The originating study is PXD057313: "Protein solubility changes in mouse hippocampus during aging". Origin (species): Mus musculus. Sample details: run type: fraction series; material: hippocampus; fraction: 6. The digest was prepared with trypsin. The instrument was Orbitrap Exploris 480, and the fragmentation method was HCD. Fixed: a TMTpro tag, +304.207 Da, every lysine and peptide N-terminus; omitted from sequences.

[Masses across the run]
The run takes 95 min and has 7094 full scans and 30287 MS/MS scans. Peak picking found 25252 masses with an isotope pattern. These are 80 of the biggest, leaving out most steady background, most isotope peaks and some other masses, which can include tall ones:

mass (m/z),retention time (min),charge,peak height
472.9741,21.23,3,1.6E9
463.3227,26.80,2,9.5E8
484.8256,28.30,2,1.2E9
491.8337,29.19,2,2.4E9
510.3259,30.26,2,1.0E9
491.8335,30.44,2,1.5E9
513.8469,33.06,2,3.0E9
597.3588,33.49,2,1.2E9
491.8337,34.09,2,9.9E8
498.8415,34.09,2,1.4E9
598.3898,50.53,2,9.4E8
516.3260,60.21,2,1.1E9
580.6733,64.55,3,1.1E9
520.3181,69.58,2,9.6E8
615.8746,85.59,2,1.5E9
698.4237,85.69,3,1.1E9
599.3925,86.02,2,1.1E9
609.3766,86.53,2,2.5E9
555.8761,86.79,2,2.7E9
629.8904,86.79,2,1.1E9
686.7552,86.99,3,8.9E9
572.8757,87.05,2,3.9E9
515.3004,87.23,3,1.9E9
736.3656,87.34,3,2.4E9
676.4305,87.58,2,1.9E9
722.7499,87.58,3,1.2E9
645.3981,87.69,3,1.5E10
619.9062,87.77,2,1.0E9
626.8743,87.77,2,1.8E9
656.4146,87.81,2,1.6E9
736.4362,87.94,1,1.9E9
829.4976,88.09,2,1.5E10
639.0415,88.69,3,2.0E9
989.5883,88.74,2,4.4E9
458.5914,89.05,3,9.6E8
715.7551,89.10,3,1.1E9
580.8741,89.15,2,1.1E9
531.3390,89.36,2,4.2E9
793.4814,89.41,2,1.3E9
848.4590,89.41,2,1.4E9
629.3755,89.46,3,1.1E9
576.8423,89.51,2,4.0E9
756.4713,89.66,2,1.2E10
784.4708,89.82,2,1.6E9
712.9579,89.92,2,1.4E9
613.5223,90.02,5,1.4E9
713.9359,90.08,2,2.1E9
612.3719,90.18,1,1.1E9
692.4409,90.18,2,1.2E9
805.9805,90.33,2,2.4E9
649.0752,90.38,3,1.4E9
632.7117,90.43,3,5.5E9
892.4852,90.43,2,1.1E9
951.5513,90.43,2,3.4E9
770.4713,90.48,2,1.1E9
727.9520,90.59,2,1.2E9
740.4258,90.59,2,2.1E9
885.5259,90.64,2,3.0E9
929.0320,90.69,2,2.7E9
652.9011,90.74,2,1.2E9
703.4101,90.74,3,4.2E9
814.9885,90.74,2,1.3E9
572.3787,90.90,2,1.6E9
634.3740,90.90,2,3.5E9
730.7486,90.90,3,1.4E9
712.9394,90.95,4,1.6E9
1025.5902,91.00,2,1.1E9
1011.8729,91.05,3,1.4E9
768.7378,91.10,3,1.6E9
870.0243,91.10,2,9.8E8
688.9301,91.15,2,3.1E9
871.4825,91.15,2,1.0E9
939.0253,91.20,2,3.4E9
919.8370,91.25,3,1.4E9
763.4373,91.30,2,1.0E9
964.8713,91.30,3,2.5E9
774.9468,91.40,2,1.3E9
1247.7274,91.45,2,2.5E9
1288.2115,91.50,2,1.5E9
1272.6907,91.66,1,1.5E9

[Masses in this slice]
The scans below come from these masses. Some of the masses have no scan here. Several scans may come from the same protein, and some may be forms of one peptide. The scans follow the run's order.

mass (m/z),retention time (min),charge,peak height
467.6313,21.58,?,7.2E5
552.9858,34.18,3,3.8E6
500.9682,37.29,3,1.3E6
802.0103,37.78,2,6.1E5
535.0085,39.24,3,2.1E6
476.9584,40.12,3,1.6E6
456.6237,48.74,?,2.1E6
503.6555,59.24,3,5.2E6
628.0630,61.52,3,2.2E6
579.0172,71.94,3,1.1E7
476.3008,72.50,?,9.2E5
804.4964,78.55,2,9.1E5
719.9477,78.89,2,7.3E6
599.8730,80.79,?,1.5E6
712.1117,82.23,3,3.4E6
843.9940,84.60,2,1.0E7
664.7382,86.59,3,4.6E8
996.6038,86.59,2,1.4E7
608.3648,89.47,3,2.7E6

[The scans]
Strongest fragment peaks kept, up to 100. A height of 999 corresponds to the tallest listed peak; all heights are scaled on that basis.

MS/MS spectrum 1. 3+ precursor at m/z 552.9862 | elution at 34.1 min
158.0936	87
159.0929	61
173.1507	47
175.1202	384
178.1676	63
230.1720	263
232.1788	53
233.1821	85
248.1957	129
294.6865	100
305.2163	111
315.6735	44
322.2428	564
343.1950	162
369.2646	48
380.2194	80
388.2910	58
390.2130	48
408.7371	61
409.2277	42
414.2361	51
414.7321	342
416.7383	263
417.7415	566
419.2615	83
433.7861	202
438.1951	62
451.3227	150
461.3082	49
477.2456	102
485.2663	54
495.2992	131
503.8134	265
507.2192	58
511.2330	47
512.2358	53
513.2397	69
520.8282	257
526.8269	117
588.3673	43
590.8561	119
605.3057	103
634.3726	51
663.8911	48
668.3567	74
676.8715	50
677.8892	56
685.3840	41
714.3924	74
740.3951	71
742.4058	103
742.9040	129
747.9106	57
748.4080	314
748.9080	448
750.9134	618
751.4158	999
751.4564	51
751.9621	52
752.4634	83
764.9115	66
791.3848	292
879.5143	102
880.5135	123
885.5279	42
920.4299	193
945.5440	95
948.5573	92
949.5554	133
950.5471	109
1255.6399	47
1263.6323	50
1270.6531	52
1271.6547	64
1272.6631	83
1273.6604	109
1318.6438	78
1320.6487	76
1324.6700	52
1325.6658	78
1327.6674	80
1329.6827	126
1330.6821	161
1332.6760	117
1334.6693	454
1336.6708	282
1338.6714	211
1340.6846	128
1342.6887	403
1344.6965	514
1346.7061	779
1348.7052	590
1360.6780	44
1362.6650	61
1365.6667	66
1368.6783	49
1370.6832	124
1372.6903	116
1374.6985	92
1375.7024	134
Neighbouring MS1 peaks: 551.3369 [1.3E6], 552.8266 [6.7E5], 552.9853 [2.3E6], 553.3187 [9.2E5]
Assigned peaks:
| m/z | ion |
|---|---|
| 175.1202 | y1 +R |
| 390.2130 | y3 +SQ |
| 477.2456 | y4 +S |
| 605.3057 | y5 +Q |
| 791.3848 | y6 +W |
| 920.4299 | y7 +E |
| 369.2646 | b1++ +K |
| 433.7861 | b2++ +E |
| 526.8269 | b3++ +W |
| 590.8561 | b4++ +Q |
| 634.3726 | b5++ +S |
| 677.8892 | b6++ +S |
| 158.0936 | y1-NH3 |
| 159.0929 | imm(W) |
| 305.2163 | intact tag |
Sequence: KEWQSSQR
Chance of being right: 90%

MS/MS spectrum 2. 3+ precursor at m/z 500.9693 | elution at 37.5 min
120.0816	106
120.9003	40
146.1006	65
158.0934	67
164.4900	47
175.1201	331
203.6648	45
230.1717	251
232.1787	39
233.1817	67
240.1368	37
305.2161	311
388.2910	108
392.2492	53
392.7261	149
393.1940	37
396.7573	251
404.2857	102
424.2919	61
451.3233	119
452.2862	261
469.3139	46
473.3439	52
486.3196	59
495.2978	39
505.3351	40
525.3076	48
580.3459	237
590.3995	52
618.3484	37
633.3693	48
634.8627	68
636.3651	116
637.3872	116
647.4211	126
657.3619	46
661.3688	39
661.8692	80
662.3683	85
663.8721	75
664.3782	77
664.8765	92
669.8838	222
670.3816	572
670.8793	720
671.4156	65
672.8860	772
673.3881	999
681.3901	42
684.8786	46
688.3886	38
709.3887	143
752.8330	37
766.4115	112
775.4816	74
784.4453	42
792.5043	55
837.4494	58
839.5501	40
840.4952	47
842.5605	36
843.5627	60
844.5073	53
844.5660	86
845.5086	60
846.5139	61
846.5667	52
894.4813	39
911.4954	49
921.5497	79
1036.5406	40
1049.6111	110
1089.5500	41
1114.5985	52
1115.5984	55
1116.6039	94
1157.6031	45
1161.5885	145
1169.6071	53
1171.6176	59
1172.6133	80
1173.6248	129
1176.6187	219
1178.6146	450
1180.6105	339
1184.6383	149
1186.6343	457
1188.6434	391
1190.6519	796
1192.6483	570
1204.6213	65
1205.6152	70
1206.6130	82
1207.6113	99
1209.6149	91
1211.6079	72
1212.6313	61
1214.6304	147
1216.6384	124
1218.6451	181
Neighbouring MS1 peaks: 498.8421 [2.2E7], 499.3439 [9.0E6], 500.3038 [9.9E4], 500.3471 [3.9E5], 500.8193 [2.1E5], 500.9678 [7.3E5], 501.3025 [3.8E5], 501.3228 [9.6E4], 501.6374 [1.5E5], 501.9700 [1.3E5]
Assigned peaks:
| m/z | ion |
|---|---|
| 175.1201 | y1 +R |
| 792.5043 | y5 |
| 396.7573 | y5++ |
| 921.5497 | y6 +E |
| 1049.6111 | y7 +Q |
| 525.3076 | y7++ |
| 452.2862 | b1 +F |
| 580.3459 | b2 +Q |
| 709.3887 | b3 +E |
| 766.4115 | b4 +G |
| 837.4494 | b5 +A |
| 158.0934 | y1-NH3 |
| 590.3995 | y2-NH3 |
| 647.4211 | y3-NH3 |
| 775.4816 | y5-NH3 |
| 424.2919 | a1 |
| 681.3901 | a3 |
| 495.2978 | precursor-NH3+++ |
| 120.0816 | imm(F) |
| 305.2161 | intact tag |
Sequence: FQEGAGKR
Chance of being right: 99%

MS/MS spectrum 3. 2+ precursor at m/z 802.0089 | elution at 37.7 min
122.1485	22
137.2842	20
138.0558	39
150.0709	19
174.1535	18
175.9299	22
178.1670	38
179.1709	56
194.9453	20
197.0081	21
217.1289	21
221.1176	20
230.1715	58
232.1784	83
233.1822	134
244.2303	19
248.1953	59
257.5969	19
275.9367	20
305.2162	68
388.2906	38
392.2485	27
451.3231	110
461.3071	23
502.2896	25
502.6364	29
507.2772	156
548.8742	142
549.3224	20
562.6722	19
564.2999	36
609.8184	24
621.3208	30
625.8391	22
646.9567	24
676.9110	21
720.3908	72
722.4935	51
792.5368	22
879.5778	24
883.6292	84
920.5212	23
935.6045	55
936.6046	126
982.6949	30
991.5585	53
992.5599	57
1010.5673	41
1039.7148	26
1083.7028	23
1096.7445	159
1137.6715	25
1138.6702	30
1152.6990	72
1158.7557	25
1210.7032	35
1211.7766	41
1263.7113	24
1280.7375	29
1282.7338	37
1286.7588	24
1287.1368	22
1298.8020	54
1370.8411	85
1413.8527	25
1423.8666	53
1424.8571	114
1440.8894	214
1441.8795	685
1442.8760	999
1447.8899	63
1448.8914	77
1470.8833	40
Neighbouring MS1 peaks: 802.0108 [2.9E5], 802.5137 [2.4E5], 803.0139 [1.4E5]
Assigned peaks:
| m/z | ion |
|---|---|
| 451.3231 | y1 +K |
| 883.6292 | y2 +K |
| 982.6949 | y3 +V |
| 1039.7148 | y4 +G |
| 1096.7445 | y5 +G |
| 548.8742 | y5++ |
| 1211.7766 | y6 +D |
| 392.2485 | b1 +S |
| 507.2772 | b2 +D |
| 564.2999 | b3 +G |
| 621.3208 | b4 +G |
| 720.3908 | b5 +V |
| 1152.6990 | b6 +K |
| 305.2162 | intact tag |
Sequence: SDGGVKK
Chance of being right: 99%

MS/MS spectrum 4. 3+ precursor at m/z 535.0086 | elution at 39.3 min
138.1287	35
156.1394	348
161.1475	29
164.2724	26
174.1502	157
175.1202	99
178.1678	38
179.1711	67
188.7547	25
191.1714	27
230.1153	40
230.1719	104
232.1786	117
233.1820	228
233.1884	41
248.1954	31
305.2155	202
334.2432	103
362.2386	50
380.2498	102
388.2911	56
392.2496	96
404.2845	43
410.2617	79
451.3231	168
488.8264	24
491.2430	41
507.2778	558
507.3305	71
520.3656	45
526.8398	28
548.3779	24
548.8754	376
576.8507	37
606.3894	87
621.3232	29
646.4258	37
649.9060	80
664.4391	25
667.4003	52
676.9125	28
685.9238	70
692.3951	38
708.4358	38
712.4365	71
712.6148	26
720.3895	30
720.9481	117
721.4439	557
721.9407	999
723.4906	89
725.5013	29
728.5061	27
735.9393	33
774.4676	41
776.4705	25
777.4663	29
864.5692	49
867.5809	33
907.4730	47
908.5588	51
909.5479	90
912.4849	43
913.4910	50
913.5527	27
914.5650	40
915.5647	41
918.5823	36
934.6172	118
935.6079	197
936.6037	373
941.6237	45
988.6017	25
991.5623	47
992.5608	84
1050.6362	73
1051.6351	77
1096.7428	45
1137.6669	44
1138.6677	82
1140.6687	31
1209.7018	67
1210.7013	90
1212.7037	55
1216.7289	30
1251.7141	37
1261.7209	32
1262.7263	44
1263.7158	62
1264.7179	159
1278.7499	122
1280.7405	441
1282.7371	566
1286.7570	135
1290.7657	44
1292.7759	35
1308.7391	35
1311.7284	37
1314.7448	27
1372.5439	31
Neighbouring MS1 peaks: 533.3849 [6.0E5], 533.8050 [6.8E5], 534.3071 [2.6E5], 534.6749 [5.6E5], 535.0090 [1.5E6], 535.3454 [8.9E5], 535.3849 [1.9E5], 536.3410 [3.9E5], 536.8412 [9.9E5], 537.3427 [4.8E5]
The same neutral mass as scan 3, in a different charge state, but 2 min later. Shared peaks include that scan's b1, b2, b4, b5, y1, y5 and y5++.
Assigned peaks:
| m/z | ion |
|---|---|
| 451.3231 | y1 +K |
| 520.3656 | y4++ +GVK |
| 1096.7428 | y5 +G |
| 548.8754 | y5++ |
| 606.3894 | y6++ +D |
| 392.2496 | b1 +S |
| 507.2778 | b2 +D |
| 621.3232 | b4 +GG |
| 720.3895 | b5 +V |
| 576.8507 | b6++ +K |
| 692.3951 | a5 |
| 305.2155 | intact tag |
Sequence: SDGGVKK
Chance of being right: 90%

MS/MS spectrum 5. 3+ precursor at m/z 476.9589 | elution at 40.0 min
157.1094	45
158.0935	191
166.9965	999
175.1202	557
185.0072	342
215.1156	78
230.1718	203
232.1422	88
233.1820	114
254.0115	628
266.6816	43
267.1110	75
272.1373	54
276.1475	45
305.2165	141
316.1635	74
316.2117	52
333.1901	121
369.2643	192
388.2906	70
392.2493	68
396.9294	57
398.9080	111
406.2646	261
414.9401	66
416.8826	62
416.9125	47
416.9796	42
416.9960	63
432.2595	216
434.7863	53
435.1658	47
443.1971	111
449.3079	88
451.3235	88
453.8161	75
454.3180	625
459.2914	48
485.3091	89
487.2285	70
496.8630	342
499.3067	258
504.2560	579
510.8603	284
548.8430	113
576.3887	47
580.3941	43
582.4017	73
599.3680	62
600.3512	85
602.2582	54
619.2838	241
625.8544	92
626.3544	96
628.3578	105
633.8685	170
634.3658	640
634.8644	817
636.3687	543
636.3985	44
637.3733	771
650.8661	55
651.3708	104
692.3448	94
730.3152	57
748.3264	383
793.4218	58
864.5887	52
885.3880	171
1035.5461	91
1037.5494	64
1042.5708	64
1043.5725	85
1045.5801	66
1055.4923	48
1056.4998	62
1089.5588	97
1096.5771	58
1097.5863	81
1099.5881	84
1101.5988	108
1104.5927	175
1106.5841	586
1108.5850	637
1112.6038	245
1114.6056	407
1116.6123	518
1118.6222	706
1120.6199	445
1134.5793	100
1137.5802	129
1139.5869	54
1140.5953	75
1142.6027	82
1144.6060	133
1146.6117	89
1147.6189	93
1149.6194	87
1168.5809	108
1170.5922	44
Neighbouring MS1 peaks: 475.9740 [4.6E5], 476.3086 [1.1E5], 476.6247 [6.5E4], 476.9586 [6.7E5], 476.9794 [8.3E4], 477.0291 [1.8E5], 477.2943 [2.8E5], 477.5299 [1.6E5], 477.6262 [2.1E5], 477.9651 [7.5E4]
Assigned peaks:
| m/z | ion |
|---|---|
| 175.1202 | y1 +R |
| 232.1422 | y2 +G |
| 333.1901 | y3 +T |
| 432.2595 | y4 +V |
| 692.3448 | y6 +ME |
| 369.2643 | b1++ +K |
| 434.7863 | b2++ +M |
| 499.3067 | b3++ +E |
| 548.8430 | b4++ +V |
| 599.3680 | b5++ +T |
| 157.1094 | y1-H2O |
| 158.0935 | y1-NH3 |
| 215.1156 | y2-NH3 |
| 316.1635 | y3-NH3 |
| 305.2165 | intact tag |
Sequence: KMEVTGR
Chance of being right: 90%

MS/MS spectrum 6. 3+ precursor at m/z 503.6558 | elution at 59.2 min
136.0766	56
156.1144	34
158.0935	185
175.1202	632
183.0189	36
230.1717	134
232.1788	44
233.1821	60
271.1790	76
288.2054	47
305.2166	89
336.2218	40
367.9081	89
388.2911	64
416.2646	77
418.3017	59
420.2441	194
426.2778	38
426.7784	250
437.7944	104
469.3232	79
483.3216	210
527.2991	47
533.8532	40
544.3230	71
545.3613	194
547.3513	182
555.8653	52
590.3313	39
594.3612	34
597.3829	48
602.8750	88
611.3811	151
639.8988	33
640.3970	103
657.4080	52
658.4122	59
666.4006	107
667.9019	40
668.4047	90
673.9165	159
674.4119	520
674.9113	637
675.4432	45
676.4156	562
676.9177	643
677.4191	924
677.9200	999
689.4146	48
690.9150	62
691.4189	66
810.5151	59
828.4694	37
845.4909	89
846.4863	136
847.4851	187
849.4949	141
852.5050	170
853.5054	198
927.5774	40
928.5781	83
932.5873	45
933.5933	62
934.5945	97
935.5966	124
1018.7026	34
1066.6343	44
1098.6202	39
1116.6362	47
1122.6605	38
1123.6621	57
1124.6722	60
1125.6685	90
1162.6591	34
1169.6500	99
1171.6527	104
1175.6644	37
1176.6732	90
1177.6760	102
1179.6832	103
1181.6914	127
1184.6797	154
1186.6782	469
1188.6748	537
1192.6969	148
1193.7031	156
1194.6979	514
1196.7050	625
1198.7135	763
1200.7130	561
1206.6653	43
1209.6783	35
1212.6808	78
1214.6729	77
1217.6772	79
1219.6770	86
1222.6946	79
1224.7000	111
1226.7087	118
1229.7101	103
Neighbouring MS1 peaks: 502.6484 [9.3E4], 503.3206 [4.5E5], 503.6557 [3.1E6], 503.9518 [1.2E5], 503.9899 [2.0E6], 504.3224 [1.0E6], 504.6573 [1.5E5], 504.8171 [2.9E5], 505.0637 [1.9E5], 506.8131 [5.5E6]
Assigned peaks:
| m/z | ion |
|---|---|
| 175.1202 | y1 +R |
| 288.2054 | y2 +L |
| 416.2646 | y3 +Q |
| 544.3230 | y4 +Q |
| 657.4080 | y5 +I |
| 545.3613 | y6++ +K |
| 420.2441 | b1 +D |
| 426.7784 | b2++ +K |
| 483.3216 | b3++ +I |
| 547.3513 | b4++ +Q |
| 611.3811 | b5++ +Q |
| 158.0935 | y1-NH3 |
| 271.1790 | y2-NH3 |
| 527.2991 | y4-NH3 |
| 305.2166 | intact tag |
Sequence: DKIQQLR
Chance of being right: 70%
Other contenders: DKLQQLR (prob. 20%)
The I/L forms fit the peaks equally well.

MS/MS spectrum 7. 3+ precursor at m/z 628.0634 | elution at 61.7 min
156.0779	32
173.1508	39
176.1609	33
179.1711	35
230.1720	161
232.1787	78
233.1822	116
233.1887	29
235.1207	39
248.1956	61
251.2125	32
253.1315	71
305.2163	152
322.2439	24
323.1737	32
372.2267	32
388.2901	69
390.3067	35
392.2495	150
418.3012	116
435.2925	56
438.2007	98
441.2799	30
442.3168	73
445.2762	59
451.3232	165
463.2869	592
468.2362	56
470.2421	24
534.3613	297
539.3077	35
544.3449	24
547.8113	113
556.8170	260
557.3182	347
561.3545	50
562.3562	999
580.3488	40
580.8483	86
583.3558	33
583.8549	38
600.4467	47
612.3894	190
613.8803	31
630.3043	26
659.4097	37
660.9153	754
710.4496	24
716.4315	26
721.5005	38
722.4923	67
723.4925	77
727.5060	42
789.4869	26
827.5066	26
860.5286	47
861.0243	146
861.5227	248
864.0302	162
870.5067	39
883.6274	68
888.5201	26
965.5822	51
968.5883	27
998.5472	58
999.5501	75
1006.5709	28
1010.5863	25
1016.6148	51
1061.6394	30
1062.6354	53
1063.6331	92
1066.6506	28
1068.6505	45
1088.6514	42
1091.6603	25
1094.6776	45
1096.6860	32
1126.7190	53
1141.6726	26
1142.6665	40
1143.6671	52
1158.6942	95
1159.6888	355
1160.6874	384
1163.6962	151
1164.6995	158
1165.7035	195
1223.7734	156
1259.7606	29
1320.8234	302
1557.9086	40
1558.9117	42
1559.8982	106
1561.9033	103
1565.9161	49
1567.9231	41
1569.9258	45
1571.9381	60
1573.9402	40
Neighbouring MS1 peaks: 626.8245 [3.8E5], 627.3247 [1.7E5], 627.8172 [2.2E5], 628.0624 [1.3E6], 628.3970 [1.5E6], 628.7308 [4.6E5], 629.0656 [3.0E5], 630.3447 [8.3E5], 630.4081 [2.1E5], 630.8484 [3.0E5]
Assigned peaks:
| m/z | ion |
|---|---|
| 451.3232 | y1 +K |
| 883.6274 | y2 +K |
| 442.3168 | y2++ |
| 1126.7190 | y5 +GAD |
| 1223.7734 | y6 +P |
| 612.3894 | y6++ |
| 1320.8234 | y7 +P |
| 660.9153 | y7++ |
| 710.4496 | y8++ +V |
| 392.2495 | b1 +S |
| 463.2869 | b2 +A |
| 562.3562 | b3 +V |
| 659.4097 | b4 +P |
| 999.5501 | b8 |
| 716.4315 | b9++ +K |
| 445.2762 | b2-H2O |
| 544.3449 | b3-H2O |
| 435.2925 | a2 |
| 534.3613 | a3 |
| 323.1737 | PPGA internal |
| 438.2007 | PPGAD internal |
| 870.5067 | PPGADK internal |
| 305.2163 | intact tag |
Sequence: SAVPPGADKK
Chance of being right: 99%

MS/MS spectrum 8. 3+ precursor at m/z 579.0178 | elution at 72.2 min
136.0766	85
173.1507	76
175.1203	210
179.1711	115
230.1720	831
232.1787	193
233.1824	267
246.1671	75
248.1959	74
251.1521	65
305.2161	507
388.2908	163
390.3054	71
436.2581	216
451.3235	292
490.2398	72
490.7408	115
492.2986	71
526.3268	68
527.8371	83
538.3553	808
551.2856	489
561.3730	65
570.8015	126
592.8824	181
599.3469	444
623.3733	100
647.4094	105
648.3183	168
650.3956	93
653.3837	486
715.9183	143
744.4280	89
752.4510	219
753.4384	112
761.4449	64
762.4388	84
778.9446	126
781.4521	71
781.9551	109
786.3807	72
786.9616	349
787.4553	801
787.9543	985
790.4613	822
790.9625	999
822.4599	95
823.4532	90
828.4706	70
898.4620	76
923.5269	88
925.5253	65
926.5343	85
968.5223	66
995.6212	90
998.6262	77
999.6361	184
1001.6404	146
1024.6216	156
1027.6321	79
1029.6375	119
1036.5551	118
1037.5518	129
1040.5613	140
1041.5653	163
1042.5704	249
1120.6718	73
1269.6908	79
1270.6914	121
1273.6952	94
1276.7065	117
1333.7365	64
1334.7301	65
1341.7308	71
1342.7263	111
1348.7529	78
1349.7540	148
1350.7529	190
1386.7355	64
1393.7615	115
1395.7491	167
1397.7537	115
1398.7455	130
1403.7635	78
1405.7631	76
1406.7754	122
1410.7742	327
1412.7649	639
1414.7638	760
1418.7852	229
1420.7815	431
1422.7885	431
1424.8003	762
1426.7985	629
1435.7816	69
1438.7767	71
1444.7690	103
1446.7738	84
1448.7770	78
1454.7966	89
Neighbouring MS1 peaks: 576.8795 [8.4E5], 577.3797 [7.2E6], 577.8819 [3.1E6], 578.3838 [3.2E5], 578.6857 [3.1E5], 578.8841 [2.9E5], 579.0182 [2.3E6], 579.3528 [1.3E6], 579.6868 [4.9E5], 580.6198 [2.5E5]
Assigned peaks:
| m/z | ion |
|---|---|
| 451.3235 | y1 +K |
| 538.3553 | y2 +S |
| 653.3837 | y3 +D |
| 752.4510 | y4 +V |
| 592.8824 | y5++ +K |
| 650.3956 | y6++ +D |
| 436.2581 | b1 +M |
| 551.2856 | b2 +D |
| 492.2986 | b3++ +K |
| 599.3469 | b5++ +VD |
| 305.2161 | intact tag |
Sequence: MDKVDSK
Chance of being right: 99%

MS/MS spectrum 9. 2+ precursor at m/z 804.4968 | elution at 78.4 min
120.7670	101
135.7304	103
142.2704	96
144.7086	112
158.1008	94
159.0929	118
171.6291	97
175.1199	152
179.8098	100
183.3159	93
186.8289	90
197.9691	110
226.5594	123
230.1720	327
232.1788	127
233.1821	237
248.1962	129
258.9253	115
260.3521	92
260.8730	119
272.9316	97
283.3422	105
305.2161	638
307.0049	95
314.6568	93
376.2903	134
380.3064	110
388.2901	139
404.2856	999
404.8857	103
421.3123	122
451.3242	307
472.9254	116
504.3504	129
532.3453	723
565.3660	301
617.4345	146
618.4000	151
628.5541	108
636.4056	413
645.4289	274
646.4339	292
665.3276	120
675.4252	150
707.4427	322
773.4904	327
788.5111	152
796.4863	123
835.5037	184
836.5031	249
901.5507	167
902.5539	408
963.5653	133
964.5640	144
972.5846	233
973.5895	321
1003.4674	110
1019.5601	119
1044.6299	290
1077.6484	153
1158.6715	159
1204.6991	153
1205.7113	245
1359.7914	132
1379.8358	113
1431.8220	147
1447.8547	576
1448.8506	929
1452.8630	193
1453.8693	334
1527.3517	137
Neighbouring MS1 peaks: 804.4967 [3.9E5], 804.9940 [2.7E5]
Assigned peaks:
| m/z | ion |
|---|---|
| 451.3242 | y1 +K |
| 565.3660 | y2 +N |
| 636.4056 | y3 +A |
| 707.4427 | y4 +A |
| 835.5037 | y5 +Q |
| 963.5653 | y6 +Q |
| 1204.6991 | y8 +QI |
| 404.2856 | b1 +V |
| 532.3453 | b2 +Q |
| 645.4289 | b3 +I |
| 773.4904 | b4 +Q |
| 901.5507 | b5 +Q |
| 972.5846 | b6 +A |
| 376.2903 | a1 |
| 504.3504 | a2 |
| 617.4345 | a3 |
| 305.2161 | intact tag |
| 964.5640 | y6 isotope |
Sequence: VQIQQAANK
Chance of being right: 99%

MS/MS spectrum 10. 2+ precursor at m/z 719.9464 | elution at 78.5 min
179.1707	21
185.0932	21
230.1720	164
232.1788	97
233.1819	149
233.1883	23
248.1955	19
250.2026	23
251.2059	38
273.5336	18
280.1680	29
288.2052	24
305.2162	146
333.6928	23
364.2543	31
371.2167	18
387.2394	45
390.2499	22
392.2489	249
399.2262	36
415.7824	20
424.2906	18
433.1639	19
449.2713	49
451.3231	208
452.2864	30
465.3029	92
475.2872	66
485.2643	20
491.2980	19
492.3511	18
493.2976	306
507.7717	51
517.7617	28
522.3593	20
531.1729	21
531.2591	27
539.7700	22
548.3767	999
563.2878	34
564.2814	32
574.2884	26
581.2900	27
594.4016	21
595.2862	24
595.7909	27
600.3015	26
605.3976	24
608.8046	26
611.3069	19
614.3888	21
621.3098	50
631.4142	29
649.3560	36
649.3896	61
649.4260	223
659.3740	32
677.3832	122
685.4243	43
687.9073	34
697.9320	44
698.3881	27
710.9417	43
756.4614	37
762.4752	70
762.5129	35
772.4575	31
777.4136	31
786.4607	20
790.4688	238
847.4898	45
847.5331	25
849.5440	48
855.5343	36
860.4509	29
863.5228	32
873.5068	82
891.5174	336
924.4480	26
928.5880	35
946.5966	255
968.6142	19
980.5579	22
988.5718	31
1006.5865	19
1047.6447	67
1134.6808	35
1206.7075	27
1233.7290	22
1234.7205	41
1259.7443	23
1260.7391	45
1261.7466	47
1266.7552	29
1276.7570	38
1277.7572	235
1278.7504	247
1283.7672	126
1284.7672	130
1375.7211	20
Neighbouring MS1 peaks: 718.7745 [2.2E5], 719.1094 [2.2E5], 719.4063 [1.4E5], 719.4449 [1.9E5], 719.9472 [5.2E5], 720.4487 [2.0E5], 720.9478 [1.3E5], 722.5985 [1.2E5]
Assigned peaks:
| m/z | ion |
|---|---|
| 451.3231 | y1 +K |
| 548.3767 | y2 +P |
| 649.4260 | y3 +T |
| 762.5129 | y4 +L |
| 849.5440 | y5 +S |
| 946.5966 | y6 +P |
| 1047.6447 | y7 +T |
| 392.2489 | b1 +S |
| 493.2976 | b2 +T |
| 677.3832 | b4 +PS |
| 790.4688 | b5 +L |
| 891.5174 | b6 +T |
| 988.5718 | b7 +P |
| 631.4142 | y3-H2O |
| 928.5880 | y6-H2O |
| 475.2872 | b2-H2O |
| 659.3740 | b4-H2O |
| 772.4575 | b5-H2O |
| 873.5068 | b6-H2O |
| 364.2543 | a1 |
| 465.3029 | a2 |
| 649.3896 | a4 |
| 762.4752 | a5 |
| 863.5228 | a6 |
| 710.9417 | precursor-H2O++ |
| 185.0932 | PS internal |
| 399.2262 | TPSL internal |
| 305.2162 | intact tag |
Sequence: STPSLTPK
Chance of being right: 99%

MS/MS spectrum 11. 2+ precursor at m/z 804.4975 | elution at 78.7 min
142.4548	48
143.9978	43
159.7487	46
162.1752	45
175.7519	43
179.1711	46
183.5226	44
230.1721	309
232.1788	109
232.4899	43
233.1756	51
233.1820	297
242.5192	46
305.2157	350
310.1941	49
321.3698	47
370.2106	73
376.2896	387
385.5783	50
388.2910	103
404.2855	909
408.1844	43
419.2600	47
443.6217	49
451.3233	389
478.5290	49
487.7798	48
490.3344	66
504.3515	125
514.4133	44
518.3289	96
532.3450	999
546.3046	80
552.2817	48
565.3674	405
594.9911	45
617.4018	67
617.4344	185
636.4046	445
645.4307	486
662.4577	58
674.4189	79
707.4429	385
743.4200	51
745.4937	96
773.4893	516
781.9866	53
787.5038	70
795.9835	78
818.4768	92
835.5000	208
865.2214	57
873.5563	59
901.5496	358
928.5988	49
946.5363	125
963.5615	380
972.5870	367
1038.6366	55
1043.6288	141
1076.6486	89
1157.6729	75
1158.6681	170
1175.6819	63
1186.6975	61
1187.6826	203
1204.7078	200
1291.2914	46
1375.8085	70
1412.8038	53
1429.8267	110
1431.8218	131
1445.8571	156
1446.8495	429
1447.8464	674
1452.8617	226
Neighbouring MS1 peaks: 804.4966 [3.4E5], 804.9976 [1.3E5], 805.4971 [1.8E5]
The same precursor as scan 9 and at about the same time. The peaks in common include scan 9's b6, y1, y2, y3, y4, y5, y6 and y8.
Assigned peaks:
| m/z | ion |
|---|---|
| 451.3233 | y1 +K |
| 565.3674 | y2 +N |
| 636.4046 | y3 +A |
| 707.4429 | y4 +A |
| 835.5000 | y5 +Q |
| 963.5615 | y6 +Q |
| 1076.6486 | y7 +I |
| 1204.7078 | y8 +Q |
| 404.2855 | b1 +V |
| 532.3450 | b2 +Q |
| 645.4307 | b3 +I |
| 773.4893 | b4 +Q |
| 901.5496 | b5 +Q |
| 972.5870 | b6 +A |
| 1043.6288 | b7 +A |
| 1157.6729 | b8 +N |
| 818.4768 | y5-NH3 |
| 946.5363 | y6-NH3 |
| 1187.6826 | y8-NH3 |
| 376.2896 | a1 |
| 504.3515 | a2 |
| 617.4344 | a3 |
| 745.4937 | a4 |
| 873.5563 | a5 |
| 795.9835 | precursor-NH3++ |
| 370.2106 | QIQ internal |
| 305.2157 | intact tag |
Sequence: VQIQQAANK
Chance of being right: 99%

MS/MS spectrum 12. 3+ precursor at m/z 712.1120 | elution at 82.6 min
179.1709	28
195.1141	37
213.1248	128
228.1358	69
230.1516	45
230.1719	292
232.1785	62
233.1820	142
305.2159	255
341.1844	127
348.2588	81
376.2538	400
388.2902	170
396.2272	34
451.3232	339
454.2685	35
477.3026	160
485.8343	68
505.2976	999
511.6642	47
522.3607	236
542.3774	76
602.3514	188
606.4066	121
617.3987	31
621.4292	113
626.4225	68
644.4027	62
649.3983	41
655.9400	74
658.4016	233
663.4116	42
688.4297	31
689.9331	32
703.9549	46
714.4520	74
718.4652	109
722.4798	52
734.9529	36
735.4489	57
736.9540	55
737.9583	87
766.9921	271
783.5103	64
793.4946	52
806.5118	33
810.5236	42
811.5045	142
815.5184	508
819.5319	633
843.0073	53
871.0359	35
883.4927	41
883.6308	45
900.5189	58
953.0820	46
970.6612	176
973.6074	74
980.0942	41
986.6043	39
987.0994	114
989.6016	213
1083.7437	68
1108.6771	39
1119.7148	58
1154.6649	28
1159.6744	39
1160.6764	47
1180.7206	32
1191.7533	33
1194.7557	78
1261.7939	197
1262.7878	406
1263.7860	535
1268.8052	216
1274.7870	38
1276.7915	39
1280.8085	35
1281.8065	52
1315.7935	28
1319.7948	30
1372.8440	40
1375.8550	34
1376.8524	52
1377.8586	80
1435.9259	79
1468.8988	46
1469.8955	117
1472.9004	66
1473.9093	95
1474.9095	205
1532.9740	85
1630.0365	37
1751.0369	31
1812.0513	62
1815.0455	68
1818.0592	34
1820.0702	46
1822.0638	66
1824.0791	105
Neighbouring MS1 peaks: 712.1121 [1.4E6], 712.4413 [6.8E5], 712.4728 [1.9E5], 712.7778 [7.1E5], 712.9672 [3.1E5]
Assigned peaks:
| m/z | ion |
|---|---|
| 451.3232 | y1 +K |
| 522.3607 | y2 +A |
| 621.4292 | y3 +V |
| 722.4798 | y4 +T |
| 819.5319 | y5 +P |
| 626.4225 | y6++ +K |
| 1435.9259 | y8 +PS |
| 718.4652 | y8++ |
| 1532.9740 | y9 +P |
| 766.9921 | y9++ |
| 511.6642 | y9+++ |
| 1630.0365 | y10 +P |
| 815.5184 | y10++ |
| 376.2538 | b1 +A |
| 505.2976 | b2 +E |
| 602.3514 | b3 +P |
| 883.4927 | b6 +PPS |
| 1315.7935 | b7 +K |
| 658.4016 | b7++ |
| 806.5118 | y10-H2O++ |
| 871.0359 | y11-H2O++ |
| 649.3983 | b7-H2O++ |
| 348.2588 | a1 |
| 477.3026 | a2 |
| 195.1141 | PP internal |
| 617.3987 | PSK internal |
| 714.4520 | PPSK internal |
| 811.5045 | PPPSK internal |
| 305.2159 | intact tag |
Sequence: AEPPPSKPTVAK
Chance of being right: 99%

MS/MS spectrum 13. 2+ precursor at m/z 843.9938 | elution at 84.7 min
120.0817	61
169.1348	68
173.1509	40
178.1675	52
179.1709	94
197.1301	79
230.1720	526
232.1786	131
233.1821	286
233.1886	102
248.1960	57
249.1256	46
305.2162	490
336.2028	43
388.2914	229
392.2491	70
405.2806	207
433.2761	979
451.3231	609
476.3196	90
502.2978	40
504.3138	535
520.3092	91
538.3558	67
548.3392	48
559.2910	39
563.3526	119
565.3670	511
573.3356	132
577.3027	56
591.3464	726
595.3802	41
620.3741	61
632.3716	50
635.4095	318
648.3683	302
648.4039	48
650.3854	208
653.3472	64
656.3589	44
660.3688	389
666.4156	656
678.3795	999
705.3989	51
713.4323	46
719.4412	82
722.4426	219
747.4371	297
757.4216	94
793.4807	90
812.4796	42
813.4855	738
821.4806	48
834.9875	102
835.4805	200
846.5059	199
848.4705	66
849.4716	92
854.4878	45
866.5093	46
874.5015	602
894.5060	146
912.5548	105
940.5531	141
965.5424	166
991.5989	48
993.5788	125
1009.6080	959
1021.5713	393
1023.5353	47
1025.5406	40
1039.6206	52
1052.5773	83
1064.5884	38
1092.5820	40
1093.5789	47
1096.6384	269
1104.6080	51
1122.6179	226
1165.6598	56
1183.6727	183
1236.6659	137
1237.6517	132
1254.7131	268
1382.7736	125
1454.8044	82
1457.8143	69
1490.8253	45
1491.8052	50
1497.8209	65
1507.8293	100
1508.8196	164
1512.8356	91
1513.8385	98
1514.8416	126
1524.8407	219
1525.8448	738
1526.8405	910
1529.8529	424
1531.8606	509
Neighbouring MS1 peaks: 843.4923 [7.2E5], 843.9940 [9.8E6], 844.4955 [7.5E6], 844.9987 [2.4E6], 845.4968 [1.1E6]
Assigned peaks:
| m/z | ion |
|---|---|
| 451.3231 | y1 +K |
| 565.3670 | y2 +N |
| 666.4156 | y3 +T |
| 813.4855 | y4 +F |
| 912.5548 | y5 +V |
| 1009.6080 | y6 +P |
| 1096.6384 | y7 +S |
| 1183.6727 | y8 +S |
| 1254.7131 | y9 +A |
| 433.2761 | b1 +Q |
| 504.3138 | b2 +A |
| 591.3464 | b3 +S |
| 678.3795 | b4 +S |
| 874.5015 | b6 +PV |
| 1021.5713 | b7 +F |
| 1122.6179 | b8 +T |
| 1236.6659 | b9 +N |
| 548.3392 | y2-NH3 |
| 648.4039 | y3-H2O |
| 991.5989 | y6-H2O |
| 1165.6598 | y8-H2O |
| 573.3356 | b3-H2O |
| 660.3688 | b4-H2O |
| 757.4216 | b5-H2O |
| 1104.6080 | b8-H2O |
| 405.2806 | a1 |
| 476.3196 | a2 |
| 563.3526 | a3 |
| 650.3854 | a4 |
| 846.5059 | a6 |
| 993.5788 | a7 |
| 834.9875 | precursor-H2O++ |
| 835.4805 | precursor-NH3++ |
| 169.1348 | PV-CO internal |
| 197.1301 | PV internal |
| 249.1256 | FT internal |
| 559.2910 | PVFTN internal |
| 120.0817 | imm(F) |
| 305.2162 | intact tag |
Sequence: QASSPVFTNK
Chance of being right: 99%
Another precursor seems to contribute: SQQVFASPSK (2+, m/z 843.99): b2 520.3092, y2 538.3558, y3 635.4095, b3 648.3683, y4 722.4426, b4 747.4371, y5 793.4807, b5 894.5060, y6 940.5531, b6 965.5424, y7 1039.6206, b7 1052.5773

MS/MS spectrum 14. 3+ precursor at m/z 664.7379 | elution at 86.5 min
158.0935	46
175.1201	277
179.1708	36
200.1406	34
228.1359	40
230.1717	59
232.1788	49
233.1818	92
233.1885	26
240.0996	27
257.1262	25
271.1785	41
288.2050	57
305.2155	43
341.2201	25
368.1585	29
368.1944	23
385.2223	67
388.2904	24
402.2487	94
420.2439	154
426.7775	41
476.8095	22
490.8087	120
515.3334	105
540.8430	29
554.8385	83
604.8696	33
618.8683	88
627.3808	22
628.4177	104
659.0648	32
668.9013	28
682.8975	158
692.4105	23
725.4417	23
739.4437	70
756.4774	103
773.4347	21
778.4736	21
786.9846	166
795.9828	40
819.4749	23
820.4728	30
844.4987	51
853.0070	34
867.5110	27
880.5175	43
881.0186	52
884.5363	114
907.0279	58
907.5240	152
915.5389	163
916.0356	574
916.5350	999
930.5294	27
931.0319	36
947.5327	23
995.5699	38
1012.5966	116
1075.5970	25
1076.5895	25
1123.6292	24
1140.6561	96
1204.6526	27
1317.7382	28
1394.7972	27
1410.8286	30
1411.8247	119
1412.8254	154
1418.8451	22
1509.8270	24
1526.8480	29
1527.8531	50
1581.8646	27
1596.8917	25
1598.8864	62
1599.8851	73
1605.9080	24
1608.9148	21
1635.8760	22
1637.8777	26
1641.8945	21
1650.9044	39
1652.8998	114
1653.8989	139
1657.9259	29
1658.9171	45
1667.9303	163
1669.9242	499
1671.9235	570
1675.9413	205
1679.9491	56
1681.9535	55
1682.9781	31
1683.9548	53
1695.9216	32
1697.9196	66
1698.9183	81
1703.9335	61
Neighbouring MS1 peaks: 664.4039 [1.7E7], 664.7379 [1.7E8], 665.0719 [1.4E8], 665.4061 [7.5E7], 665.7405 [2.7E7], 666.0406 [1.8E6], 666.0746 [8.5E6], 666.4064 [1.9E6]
Assigned peaks:
| m/z | ion |
|---|---|
| 175.1201 | y1 +R |
| 288.2050 | y2 +L |
| 402.2487 | y3 +N |
| 515.3334 | y4 +L |
| 628.4177 | y5 +L |
| 756.4774 | y6 +Q |
| 884.5363 | y7 +Q |
| 1012.5966 | y8 +Q |
| 1140.6561 | y9 +Q |
| 786.9846 | y10++ +K |
| 420.2439 | b1 +D |
| 426.7775 | b2++ +K |
| 490.8087 | b3++ +Q |
| 554.8385 | b4++ +Q |
| 618.8683 | b5++ +Q |
| 682.8975 | b6++ +Q |
| 739.4437 | b7++ +L |
| 795.9828 | b8++ +L |
| 853.0070 | b9++ +N |
| 158.0935 | y1-NH3 |
| 271.1785 | y2-NH3 |
| 385.2223 | y3-NH3 |
| 867.5110 | y7-NH3 |
| 995.5699 | y8-NH3 |
| 1123.6292 | y9-NH3 |
| 778.4736 | y10-NH3++ |
| 844.4987 | b9-NH3++ |
| 659.0648 | precursor-NH3+++ |
| 341.2201 | LLN internal |
| 305.2155 | intact tag |
Sequence: DKQQQQLLNLR
Chance of being right: 99%

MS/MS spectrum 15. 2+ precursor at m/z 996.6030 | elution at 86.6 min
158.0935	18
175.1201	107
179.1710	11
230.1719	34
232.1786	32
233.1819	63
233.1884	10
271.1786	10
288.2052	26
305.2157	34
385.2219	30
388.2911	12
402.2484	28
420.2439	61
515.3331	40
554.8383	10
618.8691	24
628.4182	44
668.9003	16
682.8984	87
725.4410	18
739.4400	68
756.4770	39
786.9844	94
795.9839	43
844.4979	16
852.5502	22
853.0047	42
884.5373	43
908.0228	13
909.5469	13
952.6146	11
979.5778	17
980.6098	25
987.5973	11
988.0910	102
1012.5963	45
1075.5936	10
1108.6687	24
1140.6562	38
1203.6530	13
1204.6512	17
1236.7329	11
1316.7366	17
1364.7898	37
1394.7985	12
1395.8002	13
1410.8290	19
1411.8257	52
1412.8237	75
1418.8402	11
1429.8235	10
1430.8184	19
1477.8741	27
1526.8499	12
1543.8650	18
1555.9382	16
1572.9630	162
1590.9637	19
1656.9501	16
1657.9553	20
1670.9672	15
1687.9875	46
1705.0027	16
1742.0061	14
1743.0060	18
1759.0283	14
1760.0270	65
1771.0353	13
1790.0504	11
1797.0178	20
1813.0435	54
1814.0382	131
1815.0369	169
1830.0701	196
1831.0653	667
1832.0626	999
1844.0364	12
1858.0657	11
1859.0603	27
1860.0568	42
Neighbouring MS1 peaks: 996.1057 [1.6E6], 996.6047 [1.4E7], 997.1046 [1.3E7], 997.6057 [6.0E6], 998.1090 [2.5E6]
The same neutral mass as scan 14, in a different charge state and at about the same time. Recurring here: scan 14's y3, y4, y5, y6, y7, y8, y9 and y10++.
Assigned peaks:
| m/z | ion |
|---|---|
| 175.1201 | y1 +R |
| 288.2052 | y2 +L |
| 402.2484 | y3 +N |
| 515.3331 | y4 +L |
| 628.4182 | y5 +L |
| 756.4770 | y6 +Q |
| 884.5373 | y7 +Q |
| 1012.5963 | y8 +Q |
| 1140.6562 | y9 +Q |
| 1572.9630 | y10 +K |
| 786.9844 | y10++ |
| 420.2439 | b1 +D |
| 852.5502 | b2 +K |
| 980.6098 | b3 +Q |
| 1108.6687 | b4 +Q |
| 1236.7329 | b5 +Q |
| 618.8691 | b5++ |
| 1364.7898 | b6 +Q |
| 682.8984 | b6++ |
| 1477.8741 | b7 +L |
| 739.4400 | b7++ |
| 1590.9637 | b8 +L |
| 795.9839 | b8++ |
| 1705.0027 | b9 +N |
| 853.0047 | b9++ |
| 909.5469 | b10++ +L |
| 158.0935 | y1-NH3 |
| 271.1786 | y2-NH3 |
| 385.2219 | y3-NH3 |
| 1555.9382 | y10-NH3 |
| 1687.9875 | b9-NH3 |
| 844.4979 | b9-NH3++ |
| 952.6146 | a3 |
| 987.5973 | precursor-H2O++ |
| 988.0910 | precursor-NH3++ |
| 305.2157 | intact tag |
Sequence: DKQQQQLLNLR
Chance of being right: 99%

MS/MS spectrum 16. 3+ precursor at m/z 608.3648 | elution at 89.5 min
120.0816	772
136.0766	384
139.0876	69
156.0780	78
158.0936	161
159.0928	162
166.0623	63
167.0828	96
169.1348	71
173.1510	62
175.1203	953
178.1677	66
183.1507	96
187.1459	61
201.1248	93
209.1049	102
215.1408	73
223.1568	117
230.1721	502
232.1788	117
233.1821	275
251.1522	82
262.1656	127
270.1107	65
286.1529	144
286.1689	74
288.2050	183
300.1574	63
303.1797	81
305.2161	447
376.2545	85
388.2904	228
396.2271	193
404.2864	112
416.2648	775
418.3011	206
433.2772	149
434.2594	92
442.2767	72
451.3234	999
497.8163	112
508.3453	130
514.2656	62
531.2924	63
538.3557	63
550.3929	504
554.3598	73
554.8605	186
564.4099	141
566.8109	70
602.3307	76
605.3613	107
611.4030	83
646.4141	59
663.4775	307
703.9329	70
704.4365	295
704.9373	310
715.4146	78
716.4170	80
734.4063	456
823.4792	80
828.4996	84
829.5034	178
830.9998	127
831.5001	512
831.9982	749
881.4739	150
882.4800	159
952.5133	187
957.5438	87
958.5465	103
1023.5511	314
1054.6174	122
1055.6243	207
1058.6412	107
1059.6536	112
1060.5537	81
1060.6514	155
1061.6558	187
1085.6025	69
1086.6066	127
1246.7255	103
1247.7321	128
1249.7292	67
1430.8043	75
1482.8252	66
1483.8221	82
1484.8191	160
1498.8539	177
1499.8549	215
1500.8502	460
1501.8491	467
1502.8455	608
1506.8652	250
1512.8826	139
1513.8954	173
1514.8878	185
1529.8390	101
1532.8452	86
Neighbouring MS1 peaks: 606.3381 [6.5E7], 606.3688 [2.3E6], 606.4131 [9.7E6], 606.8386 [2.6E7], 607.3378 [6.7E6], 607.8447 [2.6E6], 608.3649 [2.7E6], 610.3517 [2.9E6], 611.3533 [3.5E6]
Assigned peaks:
| m/z | ion |
|---|---|
| 451.3234 | y1 +K |
| 550.3929 | y2 +V |
| 663.4775 | y3 +L |
| 433.2772 | b1 +Q |
| 605.3613 | b3 +TA |
| 734.4063 | b4 +E |
| 881.4739 | b5 +F |
| 952.5133 | b6 +A |
| 1023.5511 | b7 +A |
| 120.0816 | imm(F) |
| 305.2161 | intact tag |
| 882.4800 | b5 isotope |
Sequence: QTAEFAAHLVK
Chance of being right: 99%

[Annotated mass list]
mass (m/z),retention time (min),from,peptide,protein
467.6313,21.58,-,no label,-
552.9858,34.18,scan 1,KEWQSSQR,Eea1
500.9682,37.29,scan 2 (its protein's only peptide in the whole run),FQEGAGKR,Crot (rests on one peptide)
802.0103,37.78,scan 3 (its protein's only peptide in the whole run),SDGGVKK,Camk2g (rests on one peptide)
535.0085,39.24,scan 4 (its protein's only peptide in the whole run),SDGGVKK,Camk2g (rests on one peptide)
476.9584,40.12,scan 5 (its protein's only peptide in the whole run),KMEVTGR,Kif5a (rests on one peptide)
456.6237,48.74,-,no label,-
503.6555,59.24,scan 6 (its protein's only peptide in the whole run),DKIQQLR (I or L uncertain),Atpaf1 (or a close relative) (rests on one peptide)
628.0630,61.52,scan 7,SAVPPGADKK,Rps10
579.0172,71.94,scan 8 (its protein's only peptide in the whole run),MDKVDSK,Ddx42 (rests on one peptide)
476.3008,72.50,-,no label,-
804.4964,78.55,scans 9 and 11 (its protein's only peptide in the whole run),VQIQQAANK,Rgl1 (rests on one peptide)
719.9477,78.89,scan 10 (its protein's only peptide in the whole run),STPSLTPK,Cpeb2 (rests on one peptide)
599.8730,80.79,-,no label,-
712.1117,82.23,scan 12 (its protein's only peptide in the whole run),AEPPPSKPTVAK,Bmerb1 (rests on one peptide)
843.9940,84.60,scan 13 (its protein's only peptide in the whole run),QASSPVFTNK,Luzp1 (rests on one peptide)
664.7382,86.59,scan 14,DKQQQQLLNLR,Plcb1
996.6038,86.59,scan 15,DKQQQQLLNLR,Plcb1
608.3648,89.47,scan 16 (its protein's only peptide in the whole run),QTAEFAAHLVK,Tbck (rests on one peptide)